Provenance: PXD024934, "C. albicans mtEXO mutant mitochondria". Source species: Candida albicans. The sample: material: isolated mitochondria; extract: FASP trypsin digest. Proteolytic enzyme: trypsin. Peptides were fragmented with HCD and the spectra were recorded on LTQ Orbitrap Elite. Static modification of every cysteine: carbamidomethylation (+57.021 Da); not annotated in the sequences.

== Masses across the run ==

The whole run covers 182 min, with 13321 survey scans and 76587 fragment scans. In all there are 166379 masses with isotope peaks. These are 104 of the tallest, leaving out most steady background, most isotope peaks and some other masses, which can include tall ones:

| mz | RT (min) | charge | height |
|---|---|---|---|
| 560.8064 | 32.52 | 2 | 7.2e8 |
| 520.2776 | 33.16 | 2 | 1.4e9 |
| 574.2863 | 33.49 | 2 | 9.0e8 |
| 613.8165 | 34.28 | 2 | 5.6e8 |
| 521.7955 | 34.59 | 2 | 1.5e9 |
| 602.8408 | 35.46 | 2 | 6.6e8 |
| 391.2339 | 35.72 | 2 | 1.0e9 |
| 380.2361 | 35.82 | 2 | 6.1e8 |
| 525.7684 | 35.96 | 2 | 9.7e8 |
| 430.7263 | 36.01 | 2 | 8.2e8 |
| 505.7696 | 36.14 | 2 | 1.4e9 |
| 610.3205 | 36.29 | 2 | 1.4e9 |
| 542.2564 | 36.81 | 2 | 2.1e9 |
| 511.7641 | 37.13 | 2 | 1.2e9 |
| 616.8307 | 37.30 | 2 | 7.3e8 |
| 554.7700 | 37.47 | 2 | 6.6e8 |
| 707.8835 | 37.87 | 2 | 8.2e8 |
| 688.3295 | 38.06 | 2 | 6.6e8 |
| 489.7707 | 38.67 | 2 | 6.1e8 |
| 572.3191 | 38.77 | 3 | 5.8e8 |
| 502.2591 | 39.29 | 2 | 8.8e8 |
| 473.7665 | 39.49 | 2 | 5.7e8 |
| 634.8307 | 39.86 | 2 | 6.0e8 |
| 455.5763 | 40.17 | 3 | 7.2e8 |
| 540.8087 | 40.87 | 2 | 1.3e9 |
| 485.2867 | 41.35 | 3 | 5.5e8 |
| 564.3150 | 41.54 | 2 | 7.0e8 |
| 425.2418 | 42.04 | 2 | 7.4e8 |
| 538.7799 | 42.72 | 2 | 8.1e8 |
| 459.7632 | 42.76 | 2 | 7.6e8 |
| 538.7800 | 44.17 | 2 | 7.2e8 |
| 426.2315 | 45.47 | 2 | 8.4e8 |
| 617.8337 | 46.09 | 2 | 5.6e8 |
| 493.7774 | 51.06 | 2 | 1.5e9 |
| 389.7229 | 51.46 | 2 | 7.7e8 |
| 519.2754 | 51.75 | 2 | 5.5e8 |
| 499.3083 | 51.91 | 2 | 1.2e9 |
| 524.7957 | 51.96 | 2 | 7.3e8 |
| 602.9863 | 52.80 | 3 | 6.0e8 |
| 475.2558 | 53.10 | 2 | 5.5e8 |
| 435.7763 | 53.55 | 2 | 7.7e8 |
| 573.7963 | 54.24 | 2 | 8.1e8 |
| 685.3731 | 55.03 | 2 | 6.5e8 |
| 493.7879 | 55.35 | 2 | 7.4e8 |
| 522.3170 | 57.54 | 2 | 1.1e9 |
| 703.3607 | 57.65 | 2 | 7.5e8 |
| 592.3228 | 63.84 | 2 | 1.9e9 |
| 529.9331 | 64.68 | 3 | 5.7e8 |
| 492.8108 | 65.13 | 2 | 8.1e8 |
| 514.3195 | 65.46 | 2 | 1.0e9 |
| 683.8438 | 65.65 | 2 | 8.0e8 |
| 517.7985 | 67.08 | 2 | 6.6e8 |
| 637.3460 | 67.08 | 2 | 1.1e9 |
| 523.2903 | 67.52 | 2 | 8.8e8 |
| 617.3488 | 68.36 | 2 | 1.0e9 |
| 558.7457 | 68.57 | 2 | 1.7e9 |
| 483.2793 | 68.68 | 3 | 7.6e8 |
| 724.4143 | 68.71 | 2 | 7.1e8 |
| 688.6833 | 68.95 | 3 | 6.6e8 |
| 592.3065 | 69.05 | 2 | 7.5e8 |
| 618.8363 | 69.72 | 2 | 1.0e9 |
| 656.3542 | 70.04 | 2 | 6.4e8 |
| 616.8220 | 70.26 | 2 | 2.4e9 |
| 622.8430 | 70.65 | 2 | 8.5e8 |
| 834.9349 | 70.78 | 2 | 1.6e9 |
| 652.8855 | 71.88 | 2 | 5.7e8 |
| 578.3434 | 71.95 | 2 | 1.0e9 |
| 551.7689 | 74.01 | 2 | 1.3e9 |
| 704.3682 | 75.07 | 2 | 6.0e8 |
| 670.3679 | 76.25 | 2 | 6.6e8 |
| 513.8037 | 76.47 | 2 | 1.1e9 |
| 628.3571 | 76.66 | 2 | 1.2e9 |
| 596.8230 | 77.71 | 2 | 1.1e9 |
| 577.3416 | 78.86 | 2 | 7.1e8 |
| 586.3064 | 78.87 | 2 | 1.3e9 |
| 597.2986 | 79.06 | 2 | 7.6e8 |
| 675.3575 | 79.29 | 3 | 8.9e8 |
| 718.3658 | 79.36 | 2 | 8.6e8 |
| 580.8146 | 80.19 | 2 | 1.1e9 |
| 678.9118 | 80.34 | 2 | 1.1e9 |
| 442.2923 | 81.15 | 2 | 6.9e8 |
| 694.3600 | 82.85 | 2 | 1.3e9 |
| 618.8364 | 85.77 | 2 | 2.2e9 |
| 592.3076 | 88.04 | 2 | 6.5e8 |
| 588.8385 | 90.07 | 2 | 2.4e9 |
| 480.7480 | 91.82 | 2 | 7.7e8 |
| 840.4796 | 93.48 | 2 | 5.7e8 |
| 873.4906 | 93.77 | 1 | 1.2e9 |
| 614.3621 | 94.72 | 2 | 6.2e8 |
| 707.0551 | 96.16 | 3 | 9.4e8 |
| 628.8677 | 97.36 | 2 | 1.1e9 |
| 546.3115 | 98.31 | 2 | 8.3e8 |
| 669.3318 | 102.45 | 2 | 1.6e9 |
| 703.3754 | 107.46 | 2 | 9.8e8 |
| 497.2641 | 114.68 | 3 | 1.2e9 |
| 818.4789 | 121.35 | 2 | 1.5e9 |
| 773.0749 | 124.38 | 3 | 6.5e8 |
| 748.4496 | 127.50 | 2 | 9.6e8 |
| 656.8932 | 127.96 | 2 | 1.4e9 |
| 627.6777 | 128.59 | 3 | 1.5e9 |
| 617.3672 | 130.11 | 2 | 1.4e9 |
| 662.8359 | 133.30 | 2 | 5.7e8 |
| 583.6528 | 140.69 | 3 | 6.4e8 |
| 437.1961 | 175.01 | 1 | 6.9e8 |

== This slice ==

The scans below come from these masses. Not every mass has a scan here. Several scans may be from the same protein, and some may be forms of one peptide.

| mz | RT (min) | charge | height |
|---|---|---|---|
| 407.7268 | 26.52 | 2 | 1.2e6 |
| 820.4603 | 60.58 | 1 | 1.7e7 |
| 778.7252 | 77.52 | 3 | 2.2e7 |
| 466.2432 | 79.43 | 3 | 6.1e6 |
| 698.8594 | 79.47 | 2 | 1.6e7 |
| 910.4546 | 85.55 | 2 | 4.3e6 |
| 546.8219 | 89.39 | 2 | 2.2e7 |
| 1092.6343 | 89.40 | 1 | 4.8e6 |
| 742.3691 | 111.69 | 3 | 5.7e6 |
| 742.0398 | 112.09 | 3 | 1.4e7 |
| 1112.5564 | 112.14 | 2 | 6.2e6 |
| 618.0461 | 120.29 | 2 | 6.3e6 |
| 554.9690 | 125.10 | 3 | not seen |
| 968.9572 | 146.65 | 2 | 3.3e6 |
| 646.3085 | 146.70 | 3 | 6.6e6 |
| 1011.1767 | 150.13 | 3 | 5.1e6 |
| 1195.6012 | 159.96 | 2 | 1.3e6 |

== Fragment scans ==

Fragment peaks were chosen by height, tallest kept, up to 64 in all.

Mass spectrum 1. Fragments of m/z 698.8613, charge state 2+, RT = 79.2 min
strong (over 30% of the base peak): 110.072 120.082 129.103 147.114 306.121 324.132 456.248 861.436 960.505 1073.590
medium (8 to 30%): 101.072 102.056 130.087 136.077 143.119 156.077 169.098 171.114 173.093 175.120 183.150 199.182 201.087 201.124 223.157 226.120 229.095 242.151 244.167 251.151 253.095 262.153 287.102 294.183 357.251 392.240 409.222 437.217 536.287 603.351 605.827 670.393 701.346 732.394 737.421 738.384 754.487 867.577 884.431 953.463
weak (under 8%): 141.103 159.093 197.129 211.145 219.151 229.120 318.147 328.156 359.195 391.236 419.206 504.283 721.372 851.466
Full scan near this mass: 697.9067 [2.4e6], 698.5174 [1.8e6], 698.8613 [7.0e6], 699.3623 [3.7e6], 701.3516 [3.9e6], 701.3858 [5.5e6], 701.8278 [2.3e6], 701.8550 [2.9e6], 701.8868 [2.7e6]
Assigned peaks: y1 +R at 175.120; y2 +S at 262.153; y4 +LE at 504.283; y5 +V at 603.351; y6 +E at 732.394; y7 +E at 861.436; y8 +V at 960.505; y9 +L at 1073.590; y10^2+ +H at 605.827; b3 +ADH at 324.132; b4 +L at 437.217; b5 +V at 536.287; b3-18 at 306.121; b4-18 at 419.206; a4 at 409.222; internal VE-28 at 201.124; internal HL-28 at 223.157; internal VE at 229.120; internal HL at 251.151; internal DH at 253.095; Imm-E at 102.056; Imm-H at 110.072
Proposed sequence: ADHLVEEVLESR
Match probability: 99%
Competing matches: none close
Source protein: glycine--tRNA ligase (GRS1, Q5A2A5)

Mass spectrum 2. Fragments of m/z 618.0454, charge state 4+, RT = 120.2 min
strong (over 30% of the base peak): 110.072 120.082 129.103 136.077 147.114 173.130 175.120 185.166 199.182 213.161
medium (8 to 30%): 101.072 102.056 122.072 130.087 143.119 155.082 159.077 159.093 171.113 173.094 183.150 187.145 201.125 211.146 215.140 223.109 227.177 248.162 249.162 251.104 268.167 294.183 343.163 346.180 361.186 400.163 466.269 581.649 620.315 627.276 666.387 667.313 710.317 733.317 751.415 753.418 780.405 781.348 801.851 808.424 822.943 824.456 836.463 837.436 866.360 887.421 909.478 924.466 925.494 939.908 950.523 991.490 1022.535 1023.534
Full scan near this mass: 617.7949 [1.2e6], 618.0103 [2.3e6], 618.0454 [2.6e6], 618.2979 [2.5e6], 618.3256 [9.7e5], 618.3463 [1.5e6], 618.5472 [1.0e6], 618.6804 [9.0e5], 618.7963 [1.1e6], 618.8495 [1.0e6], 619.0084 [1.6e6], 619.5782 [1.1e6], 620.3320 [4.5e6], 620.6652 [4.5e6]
Assigned peaks: y1 +R at 175.120; y3 +AD at 361.186; y11^2+ at 733.317; y12^2+ +H at 801.851; y14^2+ +FE at 939.908; b2 +IL at 227.177; a2 at 199.182; Imm-Q at 101.072; Imm-E at 102.056; Imm-H at 110.072; Imm-F at 120.082; Imm-Y at 136.077; Imm-W at 159.093
Proposed sequence: ILYSIFEHQFWCRPDDADR at M+1
Match probability: 90%
Competing matches: none close
Source protein: glycine--tRNA ligase (GRS1, Q5A2A5)

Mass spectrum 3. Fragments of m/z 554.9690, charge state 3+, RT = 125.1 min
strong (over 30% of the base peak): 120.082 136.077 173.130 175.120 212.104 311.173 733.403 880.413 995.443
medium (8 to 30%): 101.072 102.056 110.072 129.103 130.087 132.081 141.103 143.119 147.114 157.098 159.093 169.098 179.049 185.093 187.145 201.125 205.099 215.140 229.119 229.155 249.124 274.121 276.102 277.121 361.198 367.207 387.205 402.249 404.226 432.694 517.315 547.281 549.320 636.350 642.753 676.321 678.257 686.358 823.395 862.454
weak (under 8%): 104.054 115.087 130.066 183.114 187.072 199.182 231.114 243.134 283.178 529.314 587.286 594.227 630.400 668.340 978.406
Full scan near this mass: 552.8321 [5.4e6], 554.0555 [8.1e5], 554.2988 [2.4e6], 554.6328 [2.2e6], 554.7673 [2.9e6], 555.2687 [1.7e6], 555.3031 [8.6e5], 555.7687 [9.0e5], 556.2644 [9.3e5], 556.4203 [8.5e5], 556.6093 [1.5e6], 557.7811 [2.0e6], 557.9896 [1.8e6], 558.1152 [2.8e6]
Assigned peaks: y1 +R at 175.120; y4 +GIG at 402.249; y5 +F at 549.320; y6 +S at 636.350; y7 +P at 733.403; y7^2+ at 367.207; y8 +E at 862.454; b2 +EF at 277.121; b5 +VPN at 587.286; b6 +V at 686.358; b6-18 at 668.340; a1 at 102.056; a2 at 249.124; internal VPN at 311.173; Imm-F at 120.082
Proposed sequence: EFVPNVIEPSFGIGR at M+2
Match probability: 99%
Competing matches: none close
Source protein: glycine--tRNA ligase (GRS1, Q5A2A5)

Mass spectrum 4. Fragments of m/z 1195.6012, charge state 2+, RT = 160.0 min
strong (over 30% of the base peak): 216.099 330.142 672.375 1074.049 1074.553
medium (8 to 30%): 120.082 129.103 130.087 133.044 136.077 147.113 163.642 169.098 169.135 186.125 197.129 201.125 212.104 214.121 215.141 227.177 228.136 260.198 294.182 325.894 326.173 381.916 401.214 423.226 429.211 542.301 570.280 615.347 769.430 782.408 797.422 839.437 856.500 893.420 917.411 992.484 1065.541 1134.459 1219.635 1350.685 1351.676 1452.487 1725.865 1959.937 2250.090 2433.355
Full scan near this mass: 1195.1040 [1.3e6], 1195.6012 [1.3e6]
Assigned peaks: y1 +K at 147.113; y2 +L at 260.198; y6 at 615.347; y7 +G at 672.375; y9 +AI at 856.500; y12 +FDT at 1219.635; y13 +M at 1350.685; y16 +FN[Deamidated]L at 1725.865; y20^2+ at 1074.553; b18 at 1959.937; y1-18 at 129.103; y1-17 at 130.087; y20-18^2+ at 1065.541; a2 at 215.141; internal PPV at 294.182; internal PVE at 326.173; internal EPPV at 423.226; Imm-F at 120.082
Proposed sequence: LEPPVEFN[Deamidated]LMFDTAIGPSGNLK
Match probability: 85%
Competing matches: something unlisted (15%)
Source protein: glycine--tRNA ligase (GRS1, Q5A2A5)

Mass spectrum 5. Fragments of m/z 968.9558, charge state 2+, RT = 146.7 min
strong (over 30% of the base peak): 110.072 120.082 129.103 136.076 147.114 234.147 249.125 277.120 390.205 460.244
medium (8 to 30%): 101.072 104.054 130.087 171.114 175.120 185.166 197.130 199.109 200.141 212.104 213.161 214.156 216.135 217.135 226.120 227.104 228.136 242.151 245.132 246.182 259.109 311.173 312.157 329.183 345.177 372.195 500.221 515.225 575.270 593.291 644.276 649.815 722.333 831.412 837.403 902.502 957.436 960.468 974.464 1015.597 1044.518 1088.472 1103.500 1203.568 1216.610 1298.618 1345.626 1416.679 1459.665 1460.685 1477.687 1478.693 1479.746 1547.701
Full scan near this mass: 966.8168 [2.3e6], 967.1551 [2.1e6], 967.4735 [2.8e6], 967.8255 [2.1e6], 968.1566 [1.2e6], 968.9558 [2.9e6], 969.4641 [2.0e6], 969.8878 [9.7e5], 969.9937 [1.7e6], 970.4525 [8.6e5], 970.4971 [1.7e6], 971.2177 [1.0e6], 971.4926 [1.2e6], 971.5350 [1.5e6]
Assigned peaks: y1 +K at 147.114; y2 +S at 234.147; y4 +PE at 460.244; y5 +D at 575.270; y7 +YV at 837.403; y8 +H at 974.464; y9 +E at 1103.500; y11 +EI at 1345.626; y12 +A at 1416.679; y13 +M at 1547.701; b2 +EF at 277.120; b3 +L at 390.205; b12 at 1477.687; y1-18 at 129.103; y1-17 at 130.087; y2-18 at 216.135; y3-18 at 345.177; y8-17 at 957.436; b2-18 at 259.109; b3-18 at 372.195; b12-18 at 1459.665; a2 at 249.125; internal PE-28 at 199.109; internal PE at 227.104; internal LM at 245.132; internal VDP at 312.157; internal HYVD at 515.225; Imm-M at 104.054; Imm-H at 110.072; Imm-F at 120.082; Imm-Y at 136.076; b12 M+1 at 1478.693
Proposed sequence: EFLMAEIEHYVDPESK
Match probability: 99%
Competing matches: none close
Source protein: glycine--tRNA ligase (GRS1, Q5A2A5)

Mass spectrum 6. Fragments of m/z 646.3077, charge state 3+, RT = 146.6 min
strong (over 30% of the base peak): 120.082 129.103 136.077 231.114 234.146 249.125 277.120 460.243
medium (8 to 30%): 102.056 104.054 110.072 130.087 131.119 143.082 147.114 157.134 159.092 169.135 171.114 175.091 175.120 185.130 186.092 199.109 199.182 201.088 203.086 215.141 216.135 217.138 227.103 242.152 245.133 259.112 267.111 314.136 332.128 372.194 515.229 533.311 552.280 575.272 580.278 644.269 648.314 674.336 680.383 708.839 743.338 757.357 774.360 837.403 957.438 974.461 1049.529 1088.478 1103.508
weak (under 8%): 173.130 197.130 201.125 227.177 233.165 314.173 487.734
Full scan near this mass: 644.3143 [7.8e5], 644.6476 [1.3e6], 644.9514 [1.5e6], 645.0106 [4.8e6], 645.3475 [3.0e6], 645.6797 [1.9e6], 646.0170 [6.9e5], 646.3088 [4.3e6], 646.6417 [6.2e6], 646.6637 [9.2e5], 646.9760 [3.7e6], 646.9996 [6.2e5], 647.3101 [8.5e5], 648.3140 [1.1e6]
The same neutral mass as scan 5, in a different charge state and at about the same time. Recurring here: scan 5's b2, y1, y2, y4, y5, y7, y8 and y9.
Assigned peaks: y1 +K at 147.114; y2 +S at 234.146; y4 +PE at 460.243; y5 +D at 575.272; y6 +V at 674.336; y7 +Y at 837.403; y8 +H at 974.461; y8^2+ at 487.734; y9 +E at 1103.508; y12^2+ +AEI at 708.839; y13^2+ +M at 774.360; b2 +EF at 277.120; y1-18 at 129.103; y1-17 at 130.087; y2-18 at 216.135; y8-17 at 957.438; b2-18 at 259.112; b3-18 at 372.194; a1 at 102.056; a2 at 249.125; internal MA-28 at 175.091; internal PE-28 at 199.109; internal AE at 201.088; internal MA at 203.086; internal LM-28 at 217.138; internal PE at 227.103; internal LM at 245.133; internal EH at 267.111; internal PES at 314.136; internal AEI at 314.173; internal MAE at 332.128; internal HYVD at 515.229; Imm-M at 104.054; Imm-H at 110.072; Imm-F at 120.082; Imm-Y at 136.077
Proposed sequence: EFLMAEIEHYVDPESK
Match probability: 99%
Competing matches: none close
Source protein: glycine--tRNA ligase (GRS1, Q5A2A5)

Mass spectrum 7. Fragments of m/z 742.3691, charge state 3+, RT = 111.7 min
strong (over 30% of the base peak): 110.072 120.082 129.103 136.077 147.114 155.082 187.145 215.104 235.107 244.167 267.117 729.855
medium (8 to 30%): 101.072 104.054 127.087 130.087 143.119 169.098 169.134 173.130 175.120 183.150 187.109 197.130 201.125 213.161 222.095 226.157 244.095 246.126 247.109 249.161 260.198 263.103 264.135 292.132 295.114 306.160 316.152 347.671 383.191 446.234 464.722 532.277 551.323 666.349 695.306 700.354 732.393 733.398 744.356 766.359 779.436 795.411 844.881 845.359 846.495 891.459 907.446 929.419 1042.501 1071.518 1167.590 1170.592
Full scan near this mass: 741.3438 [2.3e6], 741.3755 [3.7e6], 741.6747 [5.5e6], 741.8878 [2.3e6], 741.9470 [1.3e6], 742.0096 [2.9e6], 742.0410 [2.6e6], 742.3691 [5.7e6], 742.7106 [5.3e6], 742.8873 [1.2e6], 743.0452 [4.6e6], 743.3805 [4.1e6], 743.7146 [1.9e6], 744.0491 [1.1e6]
Assigned peaks: y1 +K at 147.114; y2 +L at 260.198; y8 at 891.459; y8^2+ at 446.234; b2 +SL at 201.125; b7 at 795.411; b9 +FE at 1071.518; b10 +V at 1170.592; y1-18 at 129.103; y1-17 at 130.087; a2 at 173.130; Imm-H at 110.072; Imm-F at 120.082; Imm-Y at 136.077
Proposed sequence: SLIEHNTFEVYPGFTNDLK at M+1
Match probability: 85%
Competing matches: something unlisted (15%)
Source protein: Uncharacterized protein (CAALFM_C105660CA, A0A1D8PDK7)

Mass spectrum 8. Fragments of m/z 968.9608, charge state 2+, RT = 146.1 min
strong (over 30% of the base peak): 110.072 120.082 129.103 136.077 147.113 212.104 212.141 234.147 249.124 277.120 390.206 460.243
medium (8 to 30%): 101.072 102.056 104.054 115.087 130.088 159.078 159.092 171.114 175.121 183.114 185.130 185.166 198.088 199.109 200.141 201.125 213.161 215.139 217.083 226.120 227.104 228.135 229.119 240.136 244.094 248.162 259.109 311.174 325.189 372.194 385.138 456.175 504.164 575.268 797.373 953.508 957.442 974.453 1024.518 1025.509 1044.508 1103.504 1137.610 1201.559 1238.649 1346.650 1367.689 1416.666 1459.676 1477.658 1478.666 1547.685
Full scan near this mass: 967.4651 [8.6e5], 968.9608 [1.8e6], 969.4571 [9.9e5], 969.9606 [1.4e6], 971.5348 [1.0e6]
The same neutral mass as scan 6, in a different charge state and at about the same time. Recurring here: scan 6's b2, y1, y2, y4, y5, y8 and y9.
Assigned peaks: y1 +K at 147.113; y2 +S at 234.147; y4 +PE at 460.243; y5 +D at 575.268; y8 +HYV at 974.453; y9 +E at 1103.504; y12 +AEI at 1416.666; y13 +M at 1547.685; b2 +EF at 277.120; b3 +L at 390.206; b12 at 1477.658; y1-18 at 129.103; y1-17 at 130.088; y8-17 at 957.442; b2-18 at 259.109; b3-18 at 372.194; b12-18 at 1459.676; a1 at 102.056; a2 at 249.124; internal PE-28 at 199.109; internal ES at 217.083; internal PE at 227.104; Imm-M at 104.054; Imm-H at 110.072; Imm-F at 120.082; Imm-Y at 136.077; b12 M+1 at 1478.666
Proposed sequence: EFLMAEIEHYVDPESK
Match probability: 99%
Competing matches: none close
Source protein: glycine--tRNA ligase (GRS1, Q5A2A5)

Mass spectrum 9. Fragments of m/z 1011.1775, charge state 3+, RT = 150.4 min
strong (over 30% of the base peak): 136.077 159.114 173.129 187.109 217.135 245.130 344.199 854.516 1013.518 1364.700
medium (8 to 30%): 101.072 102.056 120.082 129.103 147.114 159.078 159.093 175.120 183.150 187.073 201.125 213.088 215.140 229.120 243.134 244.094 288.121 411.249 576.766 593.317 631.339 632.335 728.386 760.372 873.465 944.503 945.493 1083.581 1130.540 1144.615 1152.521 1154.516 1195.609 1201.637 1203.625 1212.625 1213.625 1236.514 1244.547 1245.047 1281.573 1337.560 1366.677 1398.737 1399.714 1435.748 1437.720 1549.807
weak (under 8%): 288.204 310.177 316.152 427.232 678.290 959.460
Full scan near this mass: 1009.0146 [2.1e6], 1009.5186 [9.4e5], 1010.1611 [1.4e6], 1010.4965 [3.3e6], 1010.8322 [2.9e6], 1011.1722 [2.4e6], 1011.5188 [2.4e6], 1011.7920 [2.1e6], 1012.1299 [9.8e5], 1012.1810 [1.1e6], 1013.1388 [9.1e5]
Assigned peaks: y1 +R at 175.120; y2 +I at 288.204; y7 at 854.516; y9 +ND at 1083.581; y10 +E at 1212.625; y12 +SV at 1398.737; b2 +EL at 243.134; y10-17 at 1195.609; a1 at 102.056; a2 at 215.140; Imm-Q at 101.072; Imm-Y at 136.077; y10 M+1 at 1213.625
Proposed sequence: ELVSAEQIANSVNNYSVENDPINEIIR at M+1
Match probability: 80%
Competing matches: something unlisted (20%)
Source protein: Uncharacterized protein (CAALFM_C105660CA, A0A1D8PDK7), if the peptide is right

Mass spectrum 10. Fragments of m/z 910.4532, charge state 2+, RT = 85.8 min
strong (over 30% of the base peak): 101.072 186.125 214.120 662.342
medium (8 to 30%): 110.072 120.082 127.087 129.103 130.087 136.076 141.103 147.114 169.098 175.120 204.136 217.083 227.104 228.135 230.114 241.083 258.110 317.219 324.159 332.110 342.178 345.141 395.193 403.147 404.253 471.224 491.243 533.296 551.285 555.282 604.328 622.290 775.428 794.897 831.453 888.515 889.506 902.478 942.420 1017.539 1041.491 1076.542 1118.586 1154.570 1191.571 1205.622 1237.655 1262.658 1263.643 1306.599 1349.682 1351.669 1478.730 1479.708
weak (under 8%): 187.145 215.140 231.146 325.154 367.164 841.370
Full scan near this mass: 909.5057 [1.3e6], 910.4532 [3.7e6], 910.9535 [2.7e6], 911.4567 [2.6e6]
Assigned peaks: y1 +K at 147.114; y2 +G at 204.136; y3 +I at 317.219; y4 +S at 404.253; y5 +E at 533.296; y6 +E at 662.342; y7 +I at 775.428; y8 +L at 888.515; y9 +E at 1017.539; y10 +T at 1118.586; y11 +S at 1205.622; y12 +G at 1262.658; y13 +S at 1349.682; y14 +E at 1478.730; b2 +NV at 214.120; b3 +Q at 342.178; b4 +E at 471.224; y1-18 at 129.103; y1-17 at 130.087; y10-17^2+ at 551.285; y15-18^2+ at 794.897; b3-17 at 325.154; a2 at 186.125; internal ES at 217.083; internal VQ at 228.135; internal QE-28 at 230.114; internal QE at 258.110; internal QES at 345.141; Imm-Q at 101.072
Proposed sequence: NVQESGSTELIEESIGK
Match probability: 99%
Competing matches: none close
Source protein: glycine--tRNA ligase (GRS1, Q5A2A5)

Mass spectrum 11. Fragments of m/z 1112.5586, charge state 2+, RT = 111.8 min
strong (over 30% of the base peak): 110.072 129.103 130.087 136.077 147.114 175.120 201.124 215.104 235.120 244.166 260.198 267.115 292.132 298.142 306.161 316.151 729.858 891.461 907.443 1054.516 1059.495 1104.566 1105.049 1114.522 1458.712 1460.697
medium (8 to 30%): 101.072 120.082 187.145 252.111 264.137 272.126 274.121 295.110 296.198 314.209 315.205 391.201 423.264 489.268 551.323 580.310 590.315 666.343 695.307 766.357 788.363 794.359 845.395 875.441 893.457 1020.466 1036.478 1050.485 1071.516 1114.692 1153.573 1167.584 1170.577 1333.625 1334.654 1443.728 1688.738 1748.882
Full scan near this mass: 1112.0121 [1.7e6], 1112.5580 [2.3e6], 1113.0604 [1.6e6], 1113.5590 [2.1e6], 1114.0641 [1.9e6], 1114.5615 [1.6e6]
Assigned peaks: y1 +K at 147.114; y2 +L at 260.198; y4 +ND at 489.268; y5 +T at 590.315; y8 +PGF at 891.461; y9 +Y at 1054.516; b2 +SL at 201.124; b3 +I at 314.209; b5 +EH at 580.310; b9 at 1071.516; b10 +V at 1170.577; y1-18 at 129.103; y1-17 at 130.087; b3-18 at 296.198; Imm-H at 110.072; Imm-F at 120.082; Imm-Y at 136.077
Proposed sequence: SLIEHNTFEVYPGFTNDLK
Match probability: 99%
Competing matches: none close
Source protein: Uncharacterized protein (CAALFM_C105660CA, A0A1D8PDK7)

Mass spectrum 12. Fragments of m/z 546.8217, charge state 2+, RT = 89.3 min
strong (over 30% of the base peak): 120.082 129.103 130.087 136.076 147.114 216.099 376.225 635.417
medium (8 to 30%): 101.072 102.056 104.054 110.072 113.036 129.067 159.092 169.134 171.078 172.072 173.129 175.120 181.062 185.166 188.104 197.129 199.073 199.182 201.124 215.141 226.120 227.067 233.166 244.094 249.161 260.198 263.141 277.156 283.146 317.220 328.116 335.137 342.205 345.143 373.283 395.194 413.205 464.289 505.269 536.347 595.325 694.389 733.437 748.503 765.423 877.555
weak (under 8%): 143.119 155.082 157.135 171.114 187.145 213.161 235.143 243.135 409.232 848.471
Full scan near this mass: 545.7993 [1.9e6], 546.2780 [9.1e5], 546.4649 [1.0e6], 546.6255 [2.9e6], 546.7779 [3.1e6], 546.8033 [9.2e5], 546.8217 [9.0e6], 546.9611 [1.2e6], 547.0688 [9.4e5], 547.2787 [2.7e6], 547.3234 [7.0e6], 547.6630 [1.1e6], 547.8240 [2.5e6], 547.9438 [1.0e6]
Assigned peaks: y1 +K at 147.114; y2 +I at 260.198; y3 +L at 373.283; y4 +Y at 536.347; y5 +V at 635.417; y6 +I at 748.503; b2 +TN at 216.099; b3 +E at 345.143; y1-18 at 129.103; y1-17 at 130.087; b2-17 at 199.073; b3-17 at 328.116; a2 at 188.104; internal EIV at 342.205; internal IVY at 376.225; internal EIVY at 505.269; Imm-E at 102.056; Imm-Y at 136.076
Proposed sequence: TNEIVYLIK
Match probability: 99%
Competing matches: none close
Source protein: Uncharacterized protein (CAALFM_C105660CA, A0A1D8PDK7)

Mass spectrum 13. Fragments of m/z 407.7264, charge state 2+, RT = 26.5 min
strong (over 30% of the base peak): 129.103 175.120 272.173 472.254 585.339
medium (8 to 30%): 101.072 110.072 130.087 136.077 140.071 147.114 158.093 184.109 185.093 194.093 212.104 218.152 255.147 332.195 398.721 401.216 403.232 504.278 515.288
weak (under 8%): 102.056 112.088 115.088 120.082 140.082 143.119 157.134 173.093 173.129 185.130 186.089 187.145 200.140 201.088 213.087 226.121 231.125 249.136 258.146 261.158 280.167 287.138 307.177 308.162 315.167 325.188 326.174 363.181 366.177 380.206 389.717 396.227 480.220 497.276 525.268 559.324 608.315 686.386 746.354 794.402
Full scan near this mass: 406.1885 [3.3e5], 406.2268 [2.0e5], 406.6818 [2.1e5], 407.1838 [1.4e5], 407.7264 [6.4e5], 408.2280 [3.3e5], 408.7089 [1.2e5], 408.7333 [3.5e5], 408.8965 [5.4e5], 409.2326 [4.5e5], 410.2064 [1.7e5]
Assigned peaks: y1 +R at 175.120; y2 +P at 272.173; y3 +E at 401.216; y4 +A at 472.254; y5 +L at 585.339; y6 +T at 686.386; y1-17 at 158.093; y2-17 at 255.147; b2-18 at 212.104; b2-17 at 213.087; b3-18 at 325.188; b3-17 at 326.174; b4-18 at 396.227; b5-18 at 525.268; a1 at 101.072; precursor-18^2+ at 398.721; internal LA-28 at 157.134; internal AE-28 at 173.093; internal LA at 185.130; internal AE at 201.088; Imm-E at 102.056; Imm-R-17 at 112.088
Proposed sequence: QTLAEPR
Match probability: 99%
Competing matches: none close
Source protein: glycine--tRNA ligase (GRS1, Q5A2A5)

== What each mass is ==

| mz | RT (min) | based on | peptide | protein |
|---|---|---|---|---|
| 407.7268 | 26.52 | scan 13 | QTLAEPR | GRS1 |
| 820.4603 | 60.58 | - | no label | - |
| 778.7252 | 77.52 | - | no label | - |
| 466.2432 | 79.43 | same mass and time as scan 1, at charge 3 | ADHLVEEVLESR | GRS1 |
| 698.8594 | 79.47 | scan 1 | ADHLVEEVLESR | GRS1 |
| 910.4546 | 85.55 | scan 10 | NVQESGSTELIEESIGK | GRS1 |
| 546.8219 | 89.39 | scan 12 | TNEIVYLIK | Uncharacterized protein (A0A1D8PDK7) |
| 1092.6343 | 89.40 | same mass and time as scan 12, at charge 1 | TNEIVYLIK | Uncharacterized protein (A0A1D8PDK7) |
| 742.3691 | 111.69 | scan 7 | SLIEHNTFEVYPGFTNDLK at M+1 | Uncharacterized protein (A0A1D8PDK7) |
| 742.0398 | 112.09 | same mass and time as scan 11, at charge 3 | SLIEHNTFEVYPGFTNDLK | Uncharacterized protein (A0A1D8PDK7) |
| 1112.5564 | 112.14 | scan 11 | SLIEHNTFEVYPGFTNDLK | Uncharacterized protein (A0A1D8PDK7) |
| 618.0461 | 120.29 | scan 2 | ILYSIFEHQFWCRPDDADR at M+1 | GRS1 |
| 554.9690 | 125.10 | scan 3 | EFVPNVIEPSFGIGR at M+2 | GRS1 |
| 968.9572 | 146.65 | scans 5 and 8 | EFLMAEIEHYVDPESK | GRS1 |
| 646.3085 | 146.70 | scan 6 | EFLMAEIEHYVDPESK | GRS1 |
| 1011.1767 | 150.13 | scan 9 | ELVSAEQIANSVNNYSVENDPINEIIR at M+1 (uncertain) | Uncharacterized protein (A0A1D8PDK7), if the peptide is right |
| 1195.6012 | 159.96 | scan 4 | LEPPVEFN[Deamidated]LMFDTAIGPSGNLK | GRS1 |

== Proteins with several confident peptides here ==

- Scans 1, 2, 3, 4, 5, 6, 8, 10 and 13: 7 peptides of glycine--tRNA ligase (GRS1, Q5A2A5). These scans cover residues 105-116, 192-213, 265-280, 299-315, 405-411 and 492-525 of its 652 residues.
- Scans 7, 11 and 12: 2 peptides of Uncharacterized protein (CAALFM_C105660CA, A0A1D8PDK7). These scans cover residues 1356-1383 of its 1426 residues. Scan 9 may belong here too.